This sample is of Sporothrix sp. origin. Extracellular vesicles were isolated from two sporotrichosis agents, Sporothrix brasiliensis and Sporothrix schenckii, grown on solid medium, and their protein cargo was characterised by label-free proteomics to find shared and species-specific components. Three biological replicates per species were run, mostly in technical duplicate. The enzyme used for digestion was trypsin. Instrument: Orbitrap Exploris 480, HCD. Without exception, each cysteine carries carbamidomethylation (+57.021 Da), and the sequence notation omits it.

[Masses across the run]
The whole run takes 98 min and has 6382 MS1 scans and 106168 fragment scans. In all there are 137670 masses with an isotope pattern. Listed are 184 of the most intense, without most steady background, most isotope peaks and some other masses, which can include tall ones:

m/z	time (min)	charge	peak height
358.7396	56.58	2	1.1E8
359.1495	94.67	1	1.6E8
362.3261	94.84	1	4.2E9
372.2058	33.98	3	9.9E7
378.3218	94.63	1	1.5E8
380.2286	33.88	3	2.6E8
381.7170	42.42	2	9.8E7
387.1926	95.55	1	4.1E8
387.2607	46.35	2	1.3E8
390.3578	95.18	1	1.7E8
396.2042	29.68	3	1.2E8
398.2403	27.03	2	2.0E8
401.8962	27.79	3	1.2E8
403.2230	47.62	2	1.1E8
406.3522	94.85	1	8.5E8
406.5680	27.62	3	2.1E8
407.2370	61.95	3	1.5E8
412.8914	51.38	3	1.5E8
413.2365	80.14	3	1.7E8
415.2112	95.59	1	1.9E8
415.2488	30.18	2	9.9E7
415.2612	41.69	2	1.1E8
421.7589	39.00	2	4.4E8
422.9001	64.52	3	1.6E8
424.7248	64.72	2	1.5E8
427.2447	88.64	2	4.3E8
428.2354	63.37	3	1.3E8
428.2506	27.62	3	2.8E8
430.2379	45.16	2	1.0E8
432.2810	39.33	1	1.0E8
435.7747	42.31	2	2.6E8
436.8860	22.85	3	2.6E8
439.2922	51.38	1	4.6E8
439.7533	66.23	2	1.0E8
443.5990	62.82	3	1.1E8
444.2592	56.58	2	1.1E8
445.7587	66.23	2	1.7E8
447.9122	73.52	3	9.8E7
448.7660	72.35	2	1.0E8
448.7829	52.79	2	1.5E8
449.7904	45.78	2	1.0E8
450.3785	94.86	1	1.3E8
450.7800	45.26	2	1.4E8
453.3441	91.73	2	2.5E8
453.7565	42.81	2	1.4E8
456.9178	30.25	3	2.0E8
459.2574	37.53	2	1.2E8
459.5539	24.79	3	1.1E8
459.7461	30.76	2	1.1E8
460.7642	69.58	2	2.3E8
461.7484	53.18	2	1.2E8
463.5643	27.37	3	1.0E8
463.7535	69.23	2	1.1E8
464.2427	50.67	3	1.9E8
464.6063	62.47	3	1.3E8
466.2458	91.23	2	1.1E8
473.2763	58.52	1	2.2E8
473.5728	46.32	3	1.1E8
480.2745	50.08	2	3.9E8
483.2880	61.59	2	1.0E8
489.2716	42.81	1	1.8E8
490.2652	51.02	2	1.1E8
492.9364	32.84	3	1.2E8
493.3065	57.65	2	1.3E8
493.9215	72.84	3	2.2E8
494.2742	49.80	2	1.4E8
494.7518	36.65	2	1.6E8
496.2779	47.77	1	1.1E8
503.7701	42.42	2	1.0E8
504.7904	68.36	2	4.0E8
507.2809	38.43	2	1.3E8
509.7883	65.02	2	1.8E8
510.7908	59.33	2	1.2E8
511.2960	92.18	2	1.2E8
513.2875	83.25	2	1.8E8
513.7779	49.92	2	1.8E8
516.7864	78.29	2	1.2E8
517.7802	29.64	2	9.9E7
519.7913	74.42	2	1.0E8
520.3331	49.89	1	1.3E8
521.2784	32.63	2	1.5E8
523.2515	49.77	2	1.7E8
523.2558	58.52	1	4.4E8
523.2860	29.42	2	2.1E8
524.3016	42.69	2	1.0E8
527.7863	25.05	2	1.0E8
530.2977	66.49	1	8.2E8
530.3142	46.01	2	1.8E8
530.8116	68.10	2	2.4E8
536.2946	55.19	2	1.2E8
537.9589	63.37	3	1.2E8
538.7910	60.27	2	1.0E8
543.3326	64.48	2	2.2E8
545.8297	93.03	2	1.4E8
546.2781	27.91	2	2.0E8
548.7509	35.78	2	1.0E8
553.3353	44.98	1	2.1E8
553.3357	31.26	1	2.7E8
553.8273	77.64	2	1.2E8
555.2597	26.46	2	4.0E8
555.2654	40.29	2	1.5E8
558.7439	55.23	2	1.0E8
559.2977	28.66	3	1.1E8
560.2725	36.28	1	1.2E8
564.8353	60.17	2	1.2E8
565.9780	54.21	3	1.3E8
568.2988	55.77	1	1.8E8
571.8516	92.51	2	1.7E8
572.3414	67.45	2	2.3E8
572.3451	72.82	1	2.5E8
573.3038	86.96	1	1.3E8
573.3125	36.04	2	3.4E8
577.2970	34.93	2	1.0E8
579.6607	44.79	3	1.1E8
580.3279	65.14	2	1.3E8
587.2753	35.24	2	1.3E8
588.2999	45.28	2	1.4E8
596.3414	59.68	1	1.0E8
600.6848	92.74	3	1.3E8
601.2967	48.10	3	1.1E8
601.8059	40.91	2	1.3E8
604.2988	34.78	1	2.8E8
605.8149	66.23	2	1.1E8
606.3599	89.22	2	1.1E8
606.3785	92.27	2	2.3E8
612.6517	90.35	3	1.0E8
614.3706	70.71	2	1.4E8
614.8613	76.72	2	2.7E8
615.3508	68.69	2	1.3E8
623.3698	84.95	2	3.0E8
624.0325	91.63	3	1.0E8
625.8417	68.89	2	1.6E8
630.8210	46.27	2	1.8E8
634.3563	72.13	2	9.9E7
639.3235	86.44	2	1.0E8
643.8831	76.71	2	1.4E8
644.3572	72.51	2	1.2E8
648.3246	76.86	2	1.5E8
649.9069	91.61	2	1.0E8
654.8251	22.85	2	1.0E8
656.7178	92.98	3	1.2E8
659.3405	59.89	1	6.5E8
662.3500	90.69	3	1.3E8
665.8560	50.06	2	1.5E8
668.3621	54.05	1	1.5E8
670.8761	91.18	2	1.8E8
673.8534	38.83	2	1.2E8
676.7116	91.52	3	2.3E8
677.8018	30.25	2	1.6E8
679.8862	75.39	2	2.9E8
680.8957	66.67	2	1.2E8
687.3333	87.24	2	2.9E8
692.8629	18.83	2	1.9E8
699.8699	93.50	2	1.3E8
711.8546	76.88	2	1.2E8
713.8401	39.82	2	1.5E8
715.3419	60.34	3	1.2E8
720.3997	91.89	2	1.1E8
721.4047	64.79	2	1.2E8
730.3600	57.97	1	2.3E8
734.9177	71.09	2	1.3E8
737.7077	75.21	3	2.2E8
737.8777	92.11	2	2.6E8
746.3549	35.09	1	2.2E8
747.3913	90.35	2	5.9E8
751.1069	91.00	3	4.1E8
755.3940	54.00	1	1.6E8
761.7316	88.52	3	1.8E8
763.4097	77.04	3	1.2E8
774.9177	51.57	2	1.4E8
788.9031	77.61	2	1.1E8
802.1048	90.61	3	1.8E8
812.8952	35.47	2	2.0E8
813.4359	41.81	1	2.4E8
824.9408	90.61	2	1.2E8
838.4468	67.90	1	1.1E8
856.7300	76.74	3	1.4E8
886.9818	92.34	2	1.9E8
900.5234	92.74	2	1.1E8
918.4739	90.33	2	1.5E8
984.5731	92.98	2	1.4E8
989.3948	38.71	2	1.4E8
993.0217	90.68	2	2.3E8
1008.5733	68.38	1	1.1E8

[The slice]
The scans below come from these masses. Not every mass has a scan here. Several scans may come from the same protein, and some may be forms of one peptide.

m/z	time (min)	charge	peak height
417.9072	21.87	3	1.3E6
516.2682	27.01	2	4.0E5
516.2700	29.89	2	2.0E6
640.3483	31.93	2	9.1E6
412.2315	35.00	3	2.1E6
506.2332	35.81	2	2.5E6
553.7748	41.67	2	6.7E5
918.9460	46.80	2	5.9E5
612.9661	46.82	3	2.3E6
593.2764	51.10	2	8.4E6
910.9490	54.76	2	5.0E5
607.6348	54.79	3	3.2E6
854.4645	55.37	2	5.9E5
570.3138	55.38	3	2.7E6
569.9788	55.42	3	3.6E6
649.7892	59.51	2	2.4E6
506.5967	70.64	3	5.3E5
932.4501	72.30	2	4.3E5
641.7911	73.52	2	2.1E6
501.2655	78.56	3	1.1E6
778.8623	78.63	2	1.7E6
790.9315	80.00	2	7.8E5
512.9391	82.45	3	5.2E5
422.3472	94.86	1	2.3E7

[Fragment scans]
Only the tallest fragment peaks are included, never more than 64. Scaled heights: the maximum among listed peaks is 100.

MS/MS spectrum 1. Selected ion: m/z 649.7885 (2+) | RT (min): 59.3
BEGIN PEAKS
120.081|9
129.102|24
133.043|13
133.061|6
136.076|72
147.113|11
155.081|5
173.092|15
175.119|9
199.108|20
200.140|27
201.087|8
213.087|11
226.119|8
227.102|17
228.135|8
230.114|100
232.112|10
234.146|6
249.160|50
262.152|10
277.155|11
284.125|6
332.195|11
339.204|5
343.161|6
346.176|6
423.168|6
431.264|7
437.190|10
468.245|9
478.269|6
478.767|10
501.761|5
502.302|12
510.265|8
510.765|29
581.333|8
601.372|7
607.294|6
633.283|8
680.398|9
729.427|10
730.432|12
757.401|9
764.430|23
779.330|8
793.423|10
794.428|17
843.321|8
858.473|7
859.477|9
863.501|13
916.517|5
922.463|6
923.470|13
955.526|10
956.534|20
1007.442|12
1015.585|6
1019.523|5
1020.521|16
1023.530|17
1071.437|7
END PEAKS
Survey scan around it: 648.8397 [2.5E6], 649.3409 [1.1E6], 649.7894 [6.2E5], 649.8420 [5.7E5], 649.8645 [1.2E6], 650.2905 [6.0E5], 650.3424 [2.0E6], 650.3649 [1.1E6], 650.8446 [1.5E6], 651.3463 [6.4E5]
Best match: NIDLGFDM[+15.9949]DSR
Estimated probability: 0.90
Next best: nothing close
From: ABC transporter ATP-binding protein arb1 (ARB1, A0ABP0DS55, Sporothrix epigloea)
Fragment ions: 200.140 a(2), 1007.442 y(9)-CH4SO, 262.152 y(2), 175.119 y(1), 120.081 Imm-F, 843.321 y(7), 228.135 b(2), 779.330 y(7)-CH4SO, 1071.437 y(9), 343.161 b(3)
Apparently also in the isolation window: LYCVYVAVGQK (2+), giving 147.113 y(1), 277.155 b(2), 332.195 y(3), 431.264 y(4), 502.302 y(5), 764.430 y(7), 863.501 y(8), 1023.530 y(9)

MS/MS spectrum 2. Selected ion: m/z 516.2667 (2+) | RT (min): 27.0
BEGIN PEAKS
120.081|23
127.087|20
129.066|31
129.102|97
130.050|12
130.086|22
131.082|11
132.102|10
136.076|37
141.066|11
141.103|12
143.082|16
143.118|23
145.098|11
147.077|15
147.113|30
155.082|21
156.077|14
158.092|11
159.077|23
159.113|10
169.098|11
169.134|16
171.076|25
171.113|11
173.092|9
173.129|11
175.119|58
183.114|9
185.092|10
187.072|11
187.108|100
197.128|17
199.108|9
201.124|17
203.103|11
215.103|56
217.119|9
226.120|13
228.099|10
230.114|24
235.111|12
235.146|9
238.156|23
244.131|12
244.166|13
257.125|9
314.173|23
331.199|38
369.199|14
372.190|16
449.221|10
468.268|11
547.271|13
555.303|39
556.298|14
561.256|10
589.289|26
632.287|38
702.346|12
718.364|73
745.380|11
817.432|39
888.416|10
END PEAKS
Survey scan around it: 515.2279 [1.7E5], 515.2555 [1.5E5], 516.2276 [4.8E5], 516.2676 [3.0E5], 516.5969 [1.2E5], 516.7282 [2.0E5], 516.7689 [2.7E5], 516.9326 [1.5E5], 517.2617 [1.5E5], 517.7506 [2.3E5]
Best match: DVVYSVGHR
Estimated probability: 0.99
Next best: nothing close
From: non-specific serine/threonine protein kinase (rio2, A0ABP0AY04, Sporothrix eucalyptigena)
Fragment ions: 187.108 a(2), 718.364 y(6), 175.119 y(1), 215.103 b(2), 817.432 y(7), 555.303 y(5), 136.076 Imm-Y, 314.173 b(3), 369.199 y(3), 226.120 int SVG-H2O, 244.131 int SVG, 702.346 b(7)-H2O, 468.268 y(4), 158.092 y(1)-NH3

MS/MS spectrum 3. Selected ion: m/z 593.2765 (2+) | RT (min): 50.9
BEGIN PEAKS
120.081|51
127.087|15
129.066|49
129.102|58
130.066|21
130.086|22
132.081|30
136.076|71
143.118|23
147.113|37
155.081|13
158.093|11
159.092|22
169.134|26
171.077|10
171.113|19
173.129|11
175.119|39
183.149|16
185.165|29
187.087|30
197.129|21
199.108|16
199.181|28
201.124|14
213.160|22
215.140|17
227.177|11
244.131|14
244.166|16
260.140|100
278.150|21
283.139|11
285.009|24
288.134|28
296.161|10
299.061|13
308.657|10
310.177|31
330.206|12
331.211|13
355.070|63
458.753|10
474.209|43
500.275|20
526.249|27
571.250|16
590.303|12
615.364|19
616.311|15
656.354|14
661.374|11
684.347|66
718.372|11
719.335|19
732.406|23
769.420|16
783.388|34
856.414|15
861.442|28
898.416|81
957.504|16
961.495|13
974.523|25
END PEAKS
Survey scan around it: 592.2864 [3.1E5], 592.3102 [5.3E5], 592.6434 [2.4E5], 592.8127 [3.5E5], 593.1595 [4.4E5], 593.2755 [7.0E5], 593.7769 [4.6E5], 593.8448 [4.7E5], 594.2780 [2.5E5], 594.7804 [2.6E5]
Best match: TWDGSISEYK
Estimated probability: 0.99
Next best: nothing close
From: ABC transporter ATP-binding protein arb1 (ARB1, A0ABP0DS55, Sporothrix epigloea)
Fragment ions: 260.140 a(2), 898.416 y(8), 136.076 Imm-Y, 129.102 y(1)-H2O, 147.113 y(1), 783.388 y(7), 310.177 y(2), 288.134 b(2), 526.249 y(4), 159.092 Imm-W, 130.086 y(1)-NH3

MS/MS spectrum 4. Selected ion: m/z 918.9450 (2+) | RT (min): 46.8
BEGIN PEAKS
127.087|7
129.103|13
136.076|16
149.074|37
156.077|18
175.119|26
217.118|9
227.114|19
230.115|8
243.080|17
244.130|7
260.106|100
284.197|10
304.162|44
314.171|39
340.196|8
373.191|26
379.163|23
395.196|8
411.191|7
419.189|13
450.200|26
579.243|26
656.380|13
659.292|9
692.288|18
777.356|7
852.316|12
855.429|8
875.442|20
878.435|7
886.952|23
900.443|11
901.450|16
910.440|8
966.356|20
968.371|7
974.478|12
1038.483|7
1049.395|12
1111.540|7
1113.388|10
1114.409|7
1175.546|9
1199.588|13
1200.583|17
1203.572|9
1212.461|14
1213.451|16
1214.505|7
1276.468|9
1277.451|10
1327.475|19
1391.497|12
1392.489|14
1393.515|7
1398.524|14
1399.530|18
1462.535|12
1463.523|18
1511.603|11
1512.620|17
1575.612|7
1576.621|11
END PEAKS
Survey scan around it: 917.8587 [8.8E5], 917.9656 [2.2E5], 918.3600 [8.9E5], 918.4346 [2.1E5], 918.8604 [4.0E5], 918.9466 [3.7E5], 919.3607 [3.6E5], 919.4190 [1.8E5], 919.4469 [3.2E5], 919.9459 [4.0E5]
Best match: LGLYSQHSAEQLDM[+15.9949]TK
Estimated probability: 0.90
Next best: nothing close
From: a variant or close relative of ABC transporter ATP-binding protein arb1 (ARB1, A0ABP0DS55, Sporothrix epigloea)
Fragment ions: 886.952 p-CH4SO^2, 136.076 Imm-Y, 129.103 y(1)-H2O, 974.478 y(9)-CH4SO, 284.197 b(3), 1175.546 y(10), 910.440 p-NH3^2, 395.196 y(3), 1111.540 y(10)-CH4SO, 1038.483 y(9), 777.356 y(13)^2
Apparently also in the isolation window: MQLADYM[+15.9949]NCGTDDER (2+), giving 175.119 y(1), 260.106 b(2), 304.162 y(2), 373.191 b(3), 419.189 y(3), 692.288 y(6), 852.316 y(7), 1276.468 y(10), 1391.497 y(11), 1462.535 y(12), 1575.612 y(13)

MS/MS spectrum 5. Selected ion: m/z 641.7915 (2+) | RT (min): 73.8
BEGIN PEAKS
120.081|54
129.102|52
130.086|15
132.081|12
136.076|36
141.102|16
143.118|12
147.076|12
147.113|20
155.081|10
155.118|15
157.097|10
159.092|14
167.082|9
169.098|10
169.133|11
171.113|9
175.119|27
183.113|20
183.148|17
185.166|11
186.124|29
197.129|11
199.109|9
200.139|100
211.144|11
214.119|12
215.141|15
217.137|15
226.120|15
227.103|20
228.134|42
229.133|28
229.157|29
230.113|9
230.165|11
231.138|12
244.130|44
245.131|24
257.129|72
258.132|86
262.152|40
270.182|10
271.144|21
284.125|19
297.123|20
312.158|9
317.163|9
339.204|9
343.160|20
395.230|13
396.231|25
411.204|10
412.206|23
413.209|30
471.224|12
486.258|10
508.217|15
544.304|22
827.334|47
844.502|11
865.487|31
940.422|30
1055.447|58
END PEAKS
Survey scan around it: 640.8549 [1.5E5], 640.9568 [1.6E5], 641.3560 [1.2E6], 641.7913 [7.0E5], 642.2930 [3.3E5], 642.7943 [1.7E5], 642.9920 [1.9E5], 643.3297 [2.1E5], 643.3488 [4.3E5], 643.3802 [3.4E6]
Relative to scan 1, this peptide measures about 15.99 Da lighter. Shared peaks include scan 1's b(2), b(3), y(1) and y(2). Moved by the same mass: scan 1's y(7) to 827.334, y(9) to 1055.447.
Best match: NIDLGFDMDSR
Estimated probability: 0.99
Next best: nothing close
From: ABC transporter ATP-binding protein arb1 (ARB1, A0ABP0DS55, Sporothrix epigloea)
Fragment ions: 200.139 a(2), 1055.447 y(9), 120.081 Imm-F, 827.334 y(7), 228.134 b(2), 262.152 y(2), 940.422 y(8), 175.119 y(1), 343.160 b(3), 508.217 y(4)

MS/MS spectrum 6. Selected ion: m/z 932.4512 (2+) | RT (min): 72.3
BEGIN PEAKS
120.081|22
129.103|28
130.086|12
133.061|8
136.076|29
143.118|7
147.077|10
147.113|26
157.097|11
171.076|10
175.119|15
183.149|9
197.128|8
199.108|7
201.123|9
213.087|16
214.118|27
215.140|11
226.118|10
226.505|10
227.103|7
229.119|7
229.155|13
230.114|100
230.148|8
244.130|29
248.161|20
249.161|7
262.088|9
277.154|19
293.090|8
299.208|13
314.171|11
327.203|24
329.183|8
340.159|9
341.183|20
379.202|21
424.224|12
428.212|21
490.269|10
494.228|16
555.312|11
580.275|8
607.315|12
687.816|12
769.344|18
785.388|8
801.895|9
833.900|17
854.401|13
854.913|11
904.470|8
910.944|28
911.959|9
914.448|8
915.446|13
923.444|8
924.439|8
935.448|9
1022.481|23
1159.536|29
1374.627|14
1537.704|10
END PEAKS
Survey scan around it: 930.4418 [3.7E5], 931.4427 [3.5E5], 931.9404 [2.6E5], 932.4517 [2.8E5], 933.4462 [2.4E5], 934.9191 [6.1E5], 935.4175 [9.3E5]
Best match: [+43.0058]-LGLYSQHSAEQLDMTK
Estimated probability: 0.90
Next best: nothing close
From: a variant or close relative of ABC transporter ATP-binding protein arb1 (ARB1, A0ABP0DS55, Sporothrix epigloea)
Fragment ions: 136.076 Imm-Y, 1159.536 y(10), 129.103 a(1), 214.118 b(2), 147.113 y(1), 327.203 b(3), 1022.481 y(9), 379.202 y(3), 248.161 y(2), 277.154 int LY, 769.344 y(13)^2, 494.228 y(4), 1374.627 y(12), 854.401 y(15)^2, 299.208 a(3), 687.816 y(12)^2, 130.086 y(1)-NH3, 607.315 y(5), 157.097 b(1), 490.269 b(4), 1537.704 y(13), 201.123 int LD-CO, 935.448 y(8), 230.148 y(2)-H2O, 923.444 p-H2O^2, 580.275 y(10)^2, 229.119 int LD, 249.161 int LY-CO

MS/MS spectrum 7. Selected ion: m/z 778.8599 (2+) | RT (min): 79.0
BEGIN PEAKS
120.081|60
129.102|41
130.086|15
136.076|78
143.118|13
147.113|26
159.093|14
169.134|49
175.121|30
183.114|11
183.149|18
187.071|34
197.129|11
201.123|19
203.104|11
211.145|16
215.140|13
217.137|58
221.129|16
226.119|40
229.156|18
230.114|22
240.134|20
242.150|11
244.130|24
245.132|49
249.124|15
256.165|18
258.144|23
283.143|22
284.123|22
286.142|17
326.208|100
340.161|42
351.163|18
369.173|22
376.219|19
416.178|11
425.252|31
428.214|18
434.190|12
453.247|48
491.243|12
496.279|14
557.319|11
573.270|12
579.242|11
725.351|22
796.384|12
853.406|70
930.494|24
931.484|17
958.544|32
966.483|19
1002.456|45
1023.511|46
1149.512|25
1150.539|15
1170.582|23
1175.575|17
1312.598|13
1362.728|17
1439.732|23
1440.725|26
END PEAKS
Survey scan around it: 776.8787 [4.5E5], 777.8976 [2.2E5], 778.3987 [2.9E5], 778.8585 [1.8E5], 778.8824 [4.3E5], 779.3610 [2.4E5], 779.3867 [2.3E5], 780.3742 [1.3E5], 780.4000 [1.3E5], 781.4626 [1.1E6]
Best match: LMYFGGNYDSYVK
Estimated probability: 0.90
Next best: nothing close
From: ABC transporter ATP-binding protein arb1 (ARB1, A0ABP0DS55, Sporothrix epigloea)
Fragment ions: 136.076 Imm-Y, 120.081 Imm-F, 217.137 a(2), 245.132 b(2), 1002.456 y(9), 129.102 y(1)-H2O, 147.113 y(1), 1149.512 y(10), 229.156 y(2)-NH3, 130.086 y(1)-NH3, 496.279 y(4), 1312.598 y(11)
Apparently also in the isolation window: EGVTFGIGASFDTQK (2+), giving 187.071 b(2), 286.142 b(3), 376.219 y(3), 491.243 y(4), 725.351 y(6), 796.384 y(7), 853.406 y(8), 1023.511 y(10), 1170.582 y(11)

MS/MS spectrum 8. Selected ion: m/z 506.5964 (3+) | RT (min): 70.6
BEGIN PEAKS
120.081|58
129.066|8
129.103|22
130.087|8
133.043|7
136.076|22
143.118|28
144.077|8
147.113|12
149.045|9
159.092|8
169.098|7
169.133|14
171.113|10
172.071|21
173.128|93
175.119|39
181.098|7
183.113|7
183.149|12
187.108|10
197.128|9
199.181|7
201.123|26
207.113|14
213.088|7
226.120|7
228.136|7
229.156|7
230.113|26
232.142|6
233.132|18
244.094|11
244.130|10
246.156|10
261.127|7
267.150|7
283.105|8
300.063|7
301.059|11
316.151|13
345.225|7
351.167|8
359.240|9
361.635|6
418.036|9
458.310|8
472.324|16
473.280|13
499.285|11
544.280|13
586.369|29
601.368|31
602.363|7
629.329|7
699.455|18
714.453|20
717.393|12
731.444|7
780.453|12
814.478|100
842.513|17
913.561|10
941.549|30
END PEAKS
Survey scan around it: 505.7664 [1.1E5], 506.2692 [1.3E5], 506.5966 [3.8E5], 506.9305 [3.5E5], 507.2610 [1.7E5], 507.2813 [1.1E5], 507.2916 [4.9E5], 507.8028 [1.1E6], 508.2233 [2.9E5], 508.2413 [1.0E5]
Best match: M[+15.9949]LGICFGHQIIGR
Estimated probability: 0.99
Next best: nothing close
From: Glutamine amidotransferase domain-containing protein (SEUCBS140593_007412, A0ABP0CDF2, Sporothrix eucalyptigena)
Fragment ions: 120.081 Imm-F, 175.119 y(1), 586.369 y(5), 233.132 a(2), 544.280 y(9)^2, 780.453 y(7), 197.128 b(2)-CH4SO, 458.310 y(4), 629.329 y(11)^2, 345.225 y(3), 133.043 Imm-C(cam), 261.127 b(2), 232.142 y(2)

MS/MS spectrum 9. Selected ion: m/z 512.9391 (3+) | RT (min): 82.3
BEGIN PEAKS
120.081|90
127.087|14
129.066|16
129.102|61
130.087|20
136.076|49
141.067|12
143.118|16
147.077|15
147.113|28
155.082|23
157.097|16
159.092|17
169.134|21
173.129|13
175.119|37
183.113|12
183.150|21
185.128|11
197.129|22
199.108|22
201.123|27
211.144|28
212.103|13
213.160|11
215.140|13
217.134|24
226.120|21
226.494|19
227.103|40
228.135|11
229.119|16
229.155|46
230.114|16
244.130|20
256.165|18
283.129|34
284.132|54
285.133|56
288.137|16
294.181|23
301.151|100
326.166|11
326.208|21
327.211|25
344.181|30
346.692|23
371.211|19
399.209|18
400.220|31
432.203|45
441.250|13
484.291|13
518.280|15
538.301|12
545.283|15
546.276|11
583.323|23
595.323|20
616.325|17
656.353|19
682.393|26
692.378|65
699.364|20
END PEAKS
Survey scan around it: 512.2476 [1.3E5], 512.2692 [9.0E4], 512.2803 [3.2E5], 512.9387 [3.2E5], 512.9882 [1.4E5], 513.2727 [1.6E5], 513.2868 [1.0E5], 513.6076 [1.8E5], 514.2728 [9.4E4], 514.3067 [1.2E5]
Best match: FHFIATQPGPFFK
Estimated probability: 0.99
Next best: nothing close
From: non-specific serine/threonine protein kinase (rio2, A0ABP0AY04, Sporothrix eucalyptigena)
Fragment ions: 301.151 int ATQ, 120.081 Imm-F, 692.378 y(6), 129.102 y(1)-H2O, 285.133 b(2), 432.203 b(3), 147.113 y(1), 346.692 y(6)^2, 294.181 y(2), 595.323 y(5), 130.087 y(1)-NH3, 699.364 b(6)-H2O, 616.325 b(5), 545.283 b(4), 441.250 y(3), 538.301 y(4), 546.276 int PGPFF

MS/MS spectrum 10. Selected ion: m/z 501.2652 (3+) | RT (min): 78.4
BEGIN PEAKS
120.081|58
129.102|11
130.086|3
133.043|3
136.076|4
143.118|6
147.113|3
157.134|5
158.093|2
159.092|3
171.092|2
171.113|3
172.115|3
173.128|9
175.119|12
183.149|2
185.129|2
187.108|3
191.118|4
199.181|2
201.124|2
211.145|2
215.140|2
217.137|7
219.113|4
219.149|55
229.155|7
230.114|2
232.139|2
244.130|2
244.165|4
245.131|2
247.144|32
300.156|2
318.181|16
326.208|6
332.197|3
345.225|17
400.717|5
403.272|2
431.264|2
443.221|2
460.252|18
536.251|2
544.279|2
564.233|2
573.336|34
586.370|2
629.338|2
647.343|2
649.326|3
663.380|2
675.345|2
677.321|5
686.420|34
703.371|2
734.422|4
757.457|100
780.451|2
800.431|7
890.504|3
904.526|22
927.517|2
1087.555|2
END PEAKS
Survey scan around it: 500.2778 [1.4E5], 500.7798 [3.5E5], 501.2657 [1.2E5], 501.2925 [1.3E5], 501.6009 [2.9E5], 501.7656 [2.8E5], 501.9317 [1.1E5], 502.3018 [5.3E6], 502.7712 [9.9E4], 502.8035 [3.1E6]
Against scan 8, this peptide measures about 15.99 Da lighter. Recurring here: scan 8's y(1), y(2), y(3), y(5), y(7), y(9)^2 and y(11)^2. Moved by the same mass: scan 8's b(2) to 245.131.
Best match: MLGICFGHQIIGR
Estimated probability: 0.99
Next best: nothing close
From: Glutamine amidotransferase domain-containing protein (SEUCBS140593_007412, A0ABP0CDF2, Sporothrix eucalyptigena)
Fragment ions: 120.081 Imm-F, 345.225 y(3), 175.119 y(1), 217.137 a(2), 133.043 Imm-C(cam), 780.451 y(7), 544.279 y(9)^2, 927.517 y(8), 245.131 b(2), 158.093 y(1)-NH3, 1087.555 y(9), 232.139 y(2), 629.338 y(11)^2, 586.370 y(5)

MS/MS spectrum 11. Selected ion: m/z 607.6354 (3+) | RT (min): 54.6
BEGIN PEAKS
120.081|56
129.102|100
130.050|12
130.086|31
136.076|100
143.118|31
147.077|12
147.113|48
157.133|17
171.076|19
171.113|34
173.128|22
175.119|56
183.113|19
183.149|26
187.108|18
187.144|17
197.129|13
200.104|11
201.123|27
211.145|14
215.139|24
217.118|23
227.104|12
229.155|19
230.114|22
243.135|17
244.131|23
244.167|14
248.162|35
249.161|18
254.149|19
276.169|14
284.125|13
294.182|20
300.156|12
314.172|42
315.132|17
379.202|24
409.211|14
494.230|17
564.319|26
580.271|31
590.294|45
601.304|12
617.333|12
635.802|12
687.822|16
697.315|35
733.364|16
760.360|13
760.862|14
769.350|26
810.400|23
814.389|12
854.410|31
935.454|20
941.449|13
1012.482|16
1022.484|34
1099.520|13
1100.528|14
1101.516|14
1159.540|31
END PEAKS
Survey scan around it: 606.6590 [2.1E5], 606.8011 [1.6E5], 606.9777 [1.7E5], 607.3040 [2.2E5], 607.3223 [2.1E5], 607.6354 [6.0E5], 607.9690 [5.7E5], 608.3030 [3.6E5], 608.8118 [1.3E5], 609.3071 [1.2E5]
Against scan 4, this peptide measures about 15.99 Da lighter. Moved by the same mass, divided by the ion's charge: scan 4's y(3) to 379.202, y(9) to 1022.484, y(10) to 1159.540, y(13)^2 to 769.350.
Best match: LGLYSQHSAEQLDMTK
Estimated probability: 0.99
Next best: nothing close
From: a variant or close relative of ABC transporter ATP-binding protein arb1 (ARB1, A0ABP0DS55, Sporothrix epigloea)
Fragment ions: 129.102 y(1)-H2O, 136.076 Imm-Y, 147.113 y(1), 590.294 y(5)-NH3, 248.162 y(2), 171.113 b(2), 1022.484 y(9), 854.410 y(15)^2, 580.271 y(10)^2, 143.118 a(2), 1159.540 y(10), 130.086 y(1)-NH3, 769.350 y(13)^2, 379.202 y(3), 935.454 y(8), 494.230 y(4), 687.822 y(12)^2

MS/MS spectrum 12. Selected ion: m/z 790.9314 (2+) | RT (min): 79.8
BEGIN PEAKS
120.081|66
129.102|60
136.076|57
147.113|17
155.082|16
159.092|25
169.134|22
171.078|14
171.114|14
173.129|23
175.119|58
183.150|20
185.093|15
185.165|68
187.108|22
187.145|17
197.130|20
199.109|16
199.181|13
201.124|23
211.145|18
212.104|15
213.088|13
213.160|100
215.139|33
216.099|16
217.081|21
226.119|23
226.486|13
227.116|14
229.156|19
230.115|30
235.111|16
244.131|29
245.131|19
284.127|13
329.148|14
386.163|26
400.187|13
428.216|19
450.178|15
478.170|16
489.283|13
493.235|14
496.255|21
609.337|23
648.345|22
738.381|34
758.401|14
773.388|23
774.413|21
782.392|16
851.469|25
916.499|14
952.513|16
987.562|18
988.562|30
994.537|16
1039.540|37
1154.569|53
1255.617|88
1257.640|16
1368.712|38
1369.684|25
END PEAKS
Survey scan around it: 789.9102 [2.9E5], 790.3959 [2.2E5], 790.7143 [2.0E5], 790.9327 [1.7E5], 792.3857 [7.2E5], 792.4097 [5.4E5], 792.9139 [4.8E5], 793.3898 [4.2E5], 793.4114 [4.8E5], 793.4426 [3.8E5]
Best match: VLITDSTLELTYGR
Estimated probability: 0.99
Next best: nothing close
From: ABC transporter ATP-binding protein arb1 (ARB1, A0ABP0DS55, Sporothrix epigloea)
Fragment ions: 213.160 b(2), 1255.617 y(11), 185.165 a(2), 175.119 y(1), 136.076 Imm-Y, 1154.569 y(10), 1368.712 y(12), 1039.540 y(9), 738.381 y(6), 851.469 y(7), 609.337 y(5), 496.255 y(4), 952.513 y(8)

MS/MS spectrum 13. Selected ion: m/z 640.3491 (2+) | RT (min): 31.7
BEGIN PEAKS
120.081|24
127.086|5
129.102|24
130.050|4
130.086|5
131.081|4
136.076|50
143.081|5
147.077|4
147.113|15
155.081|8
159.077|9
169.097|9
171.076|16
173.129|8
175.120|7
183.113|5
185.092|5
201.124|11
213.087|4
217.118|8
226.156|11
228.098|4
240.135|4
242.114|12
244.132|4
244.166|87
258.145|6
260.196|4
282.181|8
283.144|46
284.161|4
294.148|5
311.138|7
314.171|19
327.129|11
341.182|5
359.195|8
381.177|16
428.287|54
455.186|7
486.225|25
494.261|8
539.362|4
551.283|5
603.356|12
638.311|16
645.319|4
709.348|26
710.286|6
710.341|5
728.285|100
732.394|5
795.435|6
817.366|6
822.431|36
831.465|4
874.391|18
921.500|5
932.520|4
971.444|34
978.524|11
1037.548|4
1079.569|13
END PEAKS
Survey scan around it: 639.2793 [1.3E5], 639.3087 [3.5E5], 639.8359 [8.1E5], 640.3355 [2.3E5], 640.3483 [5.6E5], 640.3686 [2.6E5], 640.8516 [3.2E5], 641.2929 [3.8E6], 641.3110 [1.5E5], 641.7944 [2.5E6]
Best match: VTTGVLASTSTSR
Estimated probability: 0.99
Next best: nothing close
From: ABC transporter ATP-binding protein arb1 (ARB1, A0ABP0DS55, Sporothrix epigloea)
Fragment ions: 822.431 y(8), 709.348 y(7), 638.311 y(6), 1079.569 y(11), 978.524 y(10), 201.124 b(2), 173.129 a(2), 359.195 b(4), 175.120 y(1), 921.500 y(9), 183.113 b(2)-H2O, 341.182 b(4)-H2O, 551.283 y(5), 284.161 b(3)-H2O

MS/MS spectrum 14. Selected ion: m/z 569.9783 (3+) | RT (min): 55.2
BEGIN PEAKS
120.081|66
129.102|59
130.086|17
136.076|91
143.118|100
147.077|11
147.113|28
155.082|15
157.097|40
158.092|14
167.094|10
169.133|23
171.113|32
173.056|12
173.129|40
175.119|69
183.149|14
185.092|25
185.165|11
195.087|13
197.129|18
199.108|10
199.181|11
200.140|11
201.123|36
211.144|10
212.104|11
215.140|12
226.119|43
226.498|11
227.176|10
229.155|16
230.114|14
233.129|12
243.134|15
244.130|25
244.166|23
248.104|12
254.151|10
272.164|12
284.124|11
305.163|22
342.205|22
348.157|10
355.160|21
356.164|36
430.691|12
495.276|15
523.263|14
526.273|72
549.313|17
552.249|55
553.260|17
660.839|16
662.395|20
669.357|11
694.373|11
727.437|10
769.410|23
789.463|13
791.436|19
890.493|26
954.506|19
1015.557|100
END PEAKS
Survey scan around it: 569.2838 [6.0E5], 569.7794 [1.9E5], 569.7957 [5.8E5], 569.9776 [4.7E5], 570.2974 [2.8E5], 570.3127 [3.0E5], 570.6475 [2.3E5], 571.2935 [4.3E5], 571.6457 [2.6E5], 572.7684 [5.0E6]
Best match: AVTVQGHPEFTGPIVR
Estimated probability: 0.90
Next best: nothing close
From: Glutamine amidotransferase domain-containing protein (SEUCBS140593_007412, A0ABP0CDF2, Sporothrix eucalyptigena)
Fragment ions: 1015.557 y(9), 143.118 a(2), 175.119 y(1), 120.081 Imm-F, 171.113 b(2), 769.410 y(14)^2, 244.166 a(3), 660.839 y(12)-NH3^2, 158.092 y(1)-NH3, 789.463 y(7), 272.164 b(3), 669.357 y(12)^2, 254.151 b(3)-H2O

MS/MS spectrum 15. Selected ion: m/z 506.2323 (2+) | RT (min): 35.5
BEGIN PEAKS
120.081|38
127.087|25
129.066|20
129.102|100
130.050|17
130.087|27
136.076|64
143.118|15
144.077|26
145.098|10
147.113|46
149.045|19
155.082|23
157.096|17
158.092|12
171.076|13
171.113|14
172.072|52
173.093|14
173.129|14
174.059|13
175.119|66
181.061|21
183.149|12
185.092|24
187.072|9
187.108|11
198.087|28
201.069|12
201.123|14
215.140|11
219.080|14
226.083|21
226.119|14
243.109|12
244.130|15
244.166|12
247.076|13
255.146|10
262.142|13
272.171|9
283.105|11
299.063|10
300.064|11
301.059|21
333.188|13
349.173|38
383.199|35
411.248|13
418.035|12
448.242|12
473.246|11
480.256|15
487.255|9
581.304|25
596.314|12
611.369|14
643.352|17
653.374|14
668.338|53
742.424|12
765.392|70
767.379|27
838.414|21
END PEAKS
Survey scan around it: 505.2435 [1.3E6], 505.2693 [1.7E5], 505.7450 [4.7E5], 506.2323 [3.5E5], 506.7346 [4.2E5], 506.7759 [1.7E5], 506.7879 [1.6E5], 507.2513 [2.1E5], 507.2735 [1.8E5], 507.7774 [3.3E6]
Best match: MDPSTFGTR
Estimated probability: 0.99
Next best: nothing close
From: ABC transporter ATP-binding protein arb1 (ARB1, A0ABP0DS55, Sporothrix epigloea)
Fragment ions: 765.392 y(7), 175.119 y(1), 668.338 y(6), 120.081 Imm-F, 383.199 y(7)^2, 581.304 y(5), 480.256 y(4), 219.080 a(2), 333.188 y(3), 247.076 b(2), 158.092 y(1)-NH3

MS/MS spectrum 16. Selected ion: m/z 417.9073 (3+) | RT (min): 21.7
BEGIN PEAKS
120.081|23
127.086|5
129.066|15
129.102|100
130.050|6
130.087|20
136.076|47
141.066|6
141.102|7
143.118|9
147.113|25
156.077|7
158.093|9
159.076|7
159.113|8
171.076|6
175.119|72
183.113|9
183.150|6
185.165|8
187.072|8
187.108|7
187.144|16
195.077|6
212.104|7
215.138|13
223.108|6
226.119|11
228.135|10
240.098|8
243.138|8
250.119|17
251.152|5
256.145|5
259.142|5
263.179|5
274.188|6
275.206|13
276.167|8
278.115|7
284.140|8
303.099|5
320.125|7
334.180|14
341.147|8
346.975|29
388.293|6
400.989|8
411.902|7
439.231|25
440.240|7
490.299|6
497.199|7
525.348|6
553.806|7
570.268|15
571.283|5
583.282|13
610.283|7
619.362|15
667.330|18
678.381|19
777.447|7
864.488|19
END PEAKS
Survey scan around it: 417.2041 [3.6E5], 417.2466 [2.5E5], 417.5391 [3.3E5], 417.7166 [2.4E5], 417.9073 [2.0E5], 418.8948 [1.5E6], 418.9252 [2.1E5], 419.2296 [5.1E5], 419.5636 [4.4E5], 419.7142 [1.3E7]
Best match: QQEEIVHIKK
Estimated probability: 0.85
Next best: anything else, 0.15
From: ABC transporter ATP-binding protein arb1 (ARB1, A0ABP0DS55, Sporothrix epigloea)
Fragment ions: 129.102 y(1)-H2O, 147.113 y(1), 130.087 y(1)-NH3, 275.206 y(2), 240.098 b(2)-NH3, 553.806 y(9)-NH3^2, 411.902 p-H2O^3, 497.199 b(4)-H2O, 610.283 b(5)-H2O, 388.293 y(3), 525.348 y(4), 263.179 y(4)^2

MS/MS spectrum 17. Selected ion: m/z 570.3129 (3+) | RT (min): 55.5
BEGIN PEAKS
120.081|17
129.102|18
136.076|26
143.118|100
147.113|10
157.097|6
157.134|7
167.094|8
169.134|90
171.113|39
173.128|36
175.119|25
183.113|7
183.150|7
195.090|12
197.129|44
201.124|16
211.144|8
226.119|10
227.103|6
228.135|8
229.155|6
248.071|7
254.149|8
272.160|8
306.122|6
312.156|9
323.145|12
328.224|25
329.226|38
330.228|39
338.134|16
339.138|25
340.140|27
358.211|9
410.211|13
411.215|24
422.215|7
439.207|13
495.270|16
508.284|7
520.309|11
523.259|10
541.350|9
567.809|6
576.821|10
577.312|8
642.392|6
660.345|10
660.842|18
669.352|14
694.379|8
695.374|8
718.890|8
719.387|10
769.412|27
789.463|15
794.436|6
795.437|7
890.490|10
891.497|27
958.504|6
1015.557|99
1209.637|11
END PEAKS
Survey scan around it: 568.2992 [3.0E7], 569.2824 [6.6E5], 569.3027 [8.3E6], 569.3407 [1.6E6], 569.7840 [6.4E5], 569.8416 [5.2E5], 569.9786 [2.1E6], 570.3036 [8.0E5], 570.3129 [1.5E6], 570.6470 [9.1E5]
Best match: AVTVQGHPEFTGPIVR isolated at M+1
Estimated probability: 0.99
Next best: nothing close
From: Glutamine amidotransferase domain-containing protein (SEUCBS140593_007412, A0ABP0CDF2, Sporothrix eucalyptigena)
Fragment ions: 143.118 a(2), 1015.557 y(9), 171.113 b(2), 769.412 y(14)^2, 175.119 y(1), 660.842 y(12)-NH3^2, 120.081 Imm-F, 789.463 y(7), 669.352 y(12)^2, 323.145 int QGH, 1209.637 y(11), 719.387 y(13)^2 isotope, 660.345 y(12)-H2O^2, 541.350 y(5), 254.149 b(3)-H2O, 272.160 b(3), 718.890 y(13)^2, 422.215 int VQGH, 508.284 y(9)^2, 642.392 y(6), 567.809 y(10)-H2O^2

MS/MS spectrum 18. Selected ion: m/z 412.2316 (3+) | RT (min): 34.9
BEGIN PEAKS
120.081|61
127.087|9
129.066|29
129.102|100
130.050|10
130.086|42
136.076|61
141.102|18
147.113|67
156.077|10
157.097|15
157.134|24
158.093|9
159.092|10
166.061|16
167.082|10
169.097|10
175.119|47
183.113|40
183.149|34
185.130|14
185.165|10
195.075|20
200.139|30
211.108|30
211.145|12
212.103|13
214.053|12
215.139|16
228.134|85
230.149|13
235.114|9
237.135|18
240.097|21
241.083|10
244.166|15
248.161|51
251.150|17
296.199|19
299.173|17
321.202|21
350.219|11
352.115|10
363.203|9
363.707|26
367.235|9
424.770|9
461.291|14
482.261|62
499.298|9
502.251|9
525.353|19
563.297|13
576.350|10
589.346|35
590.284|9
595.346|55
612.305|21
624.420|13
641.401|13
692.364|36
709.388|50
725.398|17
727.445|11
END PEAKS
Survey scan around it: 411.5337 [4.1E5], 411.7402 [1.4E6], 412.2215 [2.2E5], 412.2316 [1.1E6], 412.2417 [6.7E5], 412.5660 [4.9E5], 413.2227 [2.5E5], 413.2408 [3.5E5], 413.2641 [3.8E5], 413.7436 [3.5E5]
Best match: [-17.0265]-QQEEIVHIKK
Estimated probability: 0.55
Next best: anything else, 0.45
From: ABC transporter ATP-binding protein arb1 (ARB1, A0ABP0DS55, Sporothrix epigloea), if the peptide is right
Fragment ions: 129.102 y(1)-H2O, 147.113 y(1), 130.086 y(1)-NH3, 240.097 b(2), 525.353 y(4), 212.103 a(2), 624.420 y(5), 352.115 b(3)-NH3, 424.770 y(7)-H2O^2

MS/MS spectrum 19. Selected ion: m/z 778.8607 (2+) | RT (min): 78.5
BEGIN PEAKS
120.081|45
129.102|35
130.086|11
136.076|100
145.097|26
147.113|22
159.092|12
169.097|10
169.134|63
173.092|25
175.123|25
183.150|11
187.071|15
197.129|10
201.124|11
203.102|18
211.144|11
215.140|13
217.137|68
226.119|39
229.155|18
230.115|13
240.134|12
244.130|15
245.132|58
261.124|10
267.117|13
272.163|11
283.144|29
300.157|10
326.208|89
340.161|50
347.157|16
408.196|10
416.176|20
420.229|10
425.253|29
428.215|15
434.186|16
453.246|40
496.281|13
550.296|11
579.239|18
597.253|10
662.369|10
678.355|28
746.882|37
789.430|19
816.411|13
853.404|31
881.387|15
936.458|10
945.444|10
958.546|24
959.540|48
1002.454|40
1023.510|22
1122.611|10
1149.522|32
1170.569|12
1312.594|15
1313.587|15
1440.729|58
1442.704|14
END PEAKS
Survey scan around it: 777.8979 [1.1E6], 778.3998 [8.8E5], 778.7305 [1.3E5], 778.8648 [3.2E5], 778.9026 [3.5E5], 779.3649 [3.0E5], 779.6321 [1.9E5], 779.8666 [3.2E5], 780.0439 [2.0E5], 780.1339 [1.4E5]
Same precursor as scan 7. The peaks in common include scan 7's b(2), y(1), y(4), y(9), y(10) and y(11).
Best match: LMYFGGNYDSYVK
Estimated probability: 0.99
Next best: nothing close
From: ABC transporter ATP-binding protein arb1 (ARB1, A0ABP0DS55, Sporothrix epigloea)
Fragment ions: 136.076 Imm-Y, 217.137 a(2), 245.132 b(2), 120.081 Imm-F, 1002.454 y(9), 129.102 y(1)-H2O, 1149.522 y(10), 147.113 y(1), 229.155 y(2)-NH3, 1313.587 y(11) isotope, 1312.594 y(11), 496.281 y(4), 130.086 y(1)-NH3, 408.196 b(3)

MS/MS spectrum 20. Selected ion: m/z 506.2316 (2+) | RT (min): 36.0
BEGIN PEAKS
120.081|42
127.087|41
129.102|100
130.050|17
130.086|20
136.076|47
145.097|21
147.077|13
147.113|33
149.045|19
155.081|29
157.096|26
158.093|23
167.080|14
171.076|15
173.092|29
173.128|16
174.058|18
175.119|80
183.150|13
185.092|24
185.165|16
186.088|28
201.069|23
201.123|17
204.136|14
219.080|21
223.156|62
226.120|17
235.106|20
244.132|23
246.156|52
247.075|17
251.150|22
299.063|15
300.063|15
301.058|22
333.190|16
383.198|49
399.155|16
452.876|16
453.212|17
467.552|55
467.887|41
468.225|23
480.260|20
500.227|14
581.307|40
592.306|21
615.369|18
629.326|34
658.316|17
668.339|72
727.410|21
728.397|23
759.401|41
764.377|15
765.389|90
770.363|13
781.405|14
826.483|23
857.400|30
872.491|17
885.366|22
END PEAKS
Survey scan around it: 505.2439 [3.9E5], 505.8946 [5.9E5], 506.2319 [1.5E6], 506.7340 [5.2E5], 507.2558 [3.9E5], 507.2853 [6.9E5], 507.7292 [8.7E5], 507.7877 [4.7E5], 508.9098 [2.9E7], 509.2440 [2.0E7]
Same precursor as scan 15. Shared peaks include that scan's b(2), y(1), y(3), y(4), y(5), y(6), y(7) and y(7)^2.
Best match: MDPSTFGTR
Estimated probability: 0.99
Next best: nothing close
From: ABC transporter ATP-binding protein arb1 (ARB1, A0ABP0DS55, Sporothrix epigloea)
Fragment ions: 765.389 y(7), 175.119 y(1), 668.339 y(6), 383.198 y(7)^2, 120.081 Imm-F, 581.307 y(5), 158.093 y(1)-NH3, 219.080 a(2), 480.260 y(4), 247.075 b(2), 333.190 y(3)

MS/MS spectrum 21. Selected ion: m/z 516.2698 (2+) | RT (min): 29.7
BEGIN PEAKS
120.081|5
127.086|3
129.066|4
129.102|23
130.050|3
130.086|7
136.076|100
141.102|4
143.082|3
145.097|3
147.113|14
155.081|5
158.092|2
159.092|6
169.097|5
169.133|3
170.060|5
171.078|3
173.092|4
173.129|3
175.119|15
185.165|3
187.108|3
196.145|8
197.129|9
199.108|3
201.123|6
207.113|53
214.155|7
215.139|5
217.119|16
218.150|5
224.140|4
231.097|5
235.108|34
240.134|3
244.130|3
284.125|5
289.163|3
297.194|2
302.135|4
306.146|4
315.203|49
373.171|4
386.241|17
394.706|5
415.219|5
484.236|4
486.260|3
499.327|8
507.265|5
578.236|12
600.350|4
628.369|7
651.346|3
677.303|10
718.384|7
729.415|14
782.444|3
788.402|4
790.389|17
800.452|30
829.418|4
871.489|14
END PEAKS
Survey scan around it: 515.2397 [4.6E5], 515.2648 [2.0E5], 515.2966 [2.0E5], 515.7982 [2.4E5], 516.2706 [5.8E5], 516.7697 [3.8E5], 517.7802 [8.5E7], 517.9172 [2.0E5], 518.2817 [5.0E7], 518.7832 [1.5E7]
Best match: QILVCENR
Estimated probability: 0.90
Next best: nothing close
From: ABC transporter ATP-binding protein arb1 (ARB1, A0ABP0DS55, Sporothrix epigloea)
Fragment ions: 790.389 y(6), 175.119 y(1), 578.236 y(4), 677.303 y(5), 214.155 a(2), 507.265 p-H2O^2, 224.140 b(2)-H2O, 289.163 y(2), 158.092 y(1)-NH3

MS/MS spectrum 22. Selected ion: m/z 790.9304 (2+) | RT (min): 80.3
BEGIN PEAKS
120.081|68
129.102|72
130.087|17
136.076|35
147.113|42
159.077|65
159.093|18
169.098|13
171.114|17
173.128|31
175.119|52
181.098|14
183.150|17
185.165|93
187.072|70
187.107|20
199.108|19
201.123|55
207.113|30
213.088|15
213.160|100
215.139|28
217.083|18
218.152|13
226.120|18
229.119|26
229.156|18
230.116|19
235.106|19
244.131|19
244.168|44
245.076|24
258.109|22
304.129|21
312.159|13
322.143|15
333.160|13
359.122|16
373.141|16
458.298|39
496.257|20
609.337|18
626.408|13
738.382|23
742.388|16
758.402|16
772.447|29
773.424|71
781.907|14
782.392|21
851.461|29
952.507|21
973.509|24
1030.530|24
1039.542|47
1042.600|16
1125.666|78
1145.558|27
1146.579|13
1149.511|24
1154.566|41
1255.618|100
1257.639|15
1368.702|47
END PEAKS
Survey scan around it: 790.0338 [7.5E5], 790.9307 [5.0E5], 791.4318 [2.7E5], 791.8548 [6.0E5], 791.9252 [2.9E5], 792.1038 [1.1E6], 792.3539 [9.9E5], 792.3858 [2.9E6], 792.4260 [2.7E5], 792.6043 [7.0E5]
The same precursor as scan 12. Shared peaks include scan 12's y(5), y(6), y(7), y(8), y(9), y(10), y(11) and y(12).
Best match: VLITDSTLELTYGR
Estimated probability: 0.99
Next best: nothing close
From: ABC transporter ATP-binding protein arb1 (ARB1, A0ABP0DS55, Sporothrix epigloea)
Fragment ions: 213.160 b(2), 1255.618 y(11), 185.165 a(2), 175.119 y(1), 1368.702 y(12), 1039.542 y(9), 1154.566 y(10), 136.076 Imm-Y, 851.461 y(7), 738.382 y(6), 304.129 int TYG-H2O, 952.507 y(8), 496.257 y(4), 609.337 y(5), 322.143 int TYG

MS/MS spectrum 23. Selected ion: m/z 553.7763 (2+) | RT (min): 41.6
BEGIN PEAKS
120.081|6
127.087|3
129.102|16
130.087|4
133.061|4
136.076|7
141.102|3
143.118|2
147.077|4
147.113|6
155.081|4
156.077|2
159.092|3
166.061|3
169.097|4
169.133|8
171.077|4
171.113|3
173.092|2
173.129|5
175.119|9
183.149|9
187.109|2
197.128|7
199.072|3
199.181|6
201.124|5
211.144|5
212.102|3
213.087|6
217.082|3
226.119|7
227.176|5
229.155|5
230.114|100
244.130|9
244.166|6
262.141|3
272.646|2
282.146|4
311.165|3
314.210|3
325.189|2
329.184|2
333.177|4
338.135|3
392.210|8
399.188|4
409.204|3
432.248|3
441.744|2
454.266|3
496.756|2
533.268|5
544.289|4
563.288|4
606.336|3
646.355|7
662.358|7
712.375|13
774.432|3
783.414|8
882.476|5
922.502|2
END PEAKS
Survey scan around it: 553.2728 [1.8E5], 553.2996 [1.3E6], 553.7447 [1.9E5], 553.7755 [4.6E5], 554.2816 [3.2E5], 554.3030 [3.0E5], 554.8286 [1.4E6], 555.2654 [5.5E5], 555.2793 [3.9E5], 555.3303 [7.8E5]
Best match: ESDIVMVADK
Estimated probability: 0.90
Next best: nothing close
From: non-specific serine/threonine protein kinase (rio2, A0ABP0AY04, Sporothrix eucalyptigena)
Fragment ions: 129.102 y(1)-H2O, 244.130 y(2)-H2O, 662.358 y(6), 147.113 y(1), 563.288 y(5), 130.087 y(1)-NH3, 282.146 y(5)^2, 333.177 y(3), 217.082 b(2), 432.248 y(4), 262.141 y(2), 199.072 b(2)-H2O

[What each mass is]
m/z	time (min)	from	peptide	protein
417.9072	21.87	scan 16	QQEEIVHIKK	ARB1
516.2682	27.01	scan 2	DVVYSVGHR	rio2
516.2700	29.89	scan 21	QILVCENR	ARB1
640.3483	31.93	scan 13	VTTGVLASTSTSR	ARB1
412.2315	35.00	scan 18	[-17.0265]-QQEEIVHIKK (uncertain)	ARB1, if the peptide is right
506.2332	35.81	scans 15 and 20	MDPSTFGTR	ARB1
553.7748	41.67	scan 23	ESDIVMVADK	rio2
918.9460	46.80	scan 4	LGLYSQHSAEQLDM[+15.9949]TK	a variant or close relative of ARB1
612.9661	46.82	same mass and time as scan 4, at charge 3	LGLYSQHSAEQLDM[+15.9949]TK	a variant or close relative of ARB1
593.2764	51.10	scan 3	TWDGSISEYK	ARB1
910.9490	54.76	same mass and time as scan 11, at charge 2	LGLYSQHSAEQLDMTK	a variant or close relative of ARB1
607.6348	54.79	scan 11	LGLYSQHSAEQLDMTK	a variant or close relative of ARB1
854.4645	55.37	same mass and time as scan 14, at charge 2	AVTVQGHPEFTGPIVR	Glutamine amidotransferase domain-containing protein (A0ABP0CDF2)
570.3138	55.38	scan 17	AVTVQGHPEFTGPIVR isolated at M+1	Glutamine amidotransferase domain-containing protein (A0ABP0CDF2)
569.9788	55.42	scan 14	AVTVQGHPEFTGPIVR	Glutamine amidotransferase domain-containing protein (A0ABP0CDF2)
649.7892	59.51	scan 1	NIDLGFDM[+15.9949]DSR	ARB1
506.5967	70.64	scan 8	M[+15.9949]LGICFGHQIIGR	Glutamine amidotransferase domain-containing protein (A0ABP0CDF2)
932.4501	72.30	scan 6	[+43.0058]-LGLYSQHSAEQLDMTK	a variant or close relative of ARB1
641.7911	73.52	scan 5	NIDLGFDMDSR	ARB1
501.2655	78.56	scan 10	MLGICFGHQIIGR	Glutamine amidotransferase domain-containing protein (A0ABP0CDF2)
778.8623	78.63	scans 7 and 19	LMYFGGNYDSYVK	ARB1
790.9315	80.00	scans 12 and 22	VLITDSTLELTYGR	ARB1
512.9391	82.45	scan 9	FHFIATQPGPFFK	rio2
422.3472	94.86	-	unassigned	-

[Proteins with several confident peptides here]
- Scans 1, 3, 4, 5, 6, 7, 11, 12, 13, 15, 16, 19, 20, 21 and 22: 9 peptides of ABC transporter ATP-binding protein arb1 (ARB1, A0ABP0DS55, Sporothrix epigloea) or of its close relatives. Scan 18 may belong here too.
- Scans 2, 9 and 23: 3 peptides of non-specific serine/threonine protein kinase (rio2, A0ABP0AY04, Sporothrix eucalyptigena). These scans cover residues 93-101, 107-116 and 299-311 of its 415 residues.
- Scans 8, 10, 14 and 17: 2 peptides of Glutamine amidotransferase domain-containing protein (SEUCBS140593_007412, A0ABP0CDF2, Sporothrix eucalyptigena). These scans cover residues 123-135 and 213-228 of its 272 residues.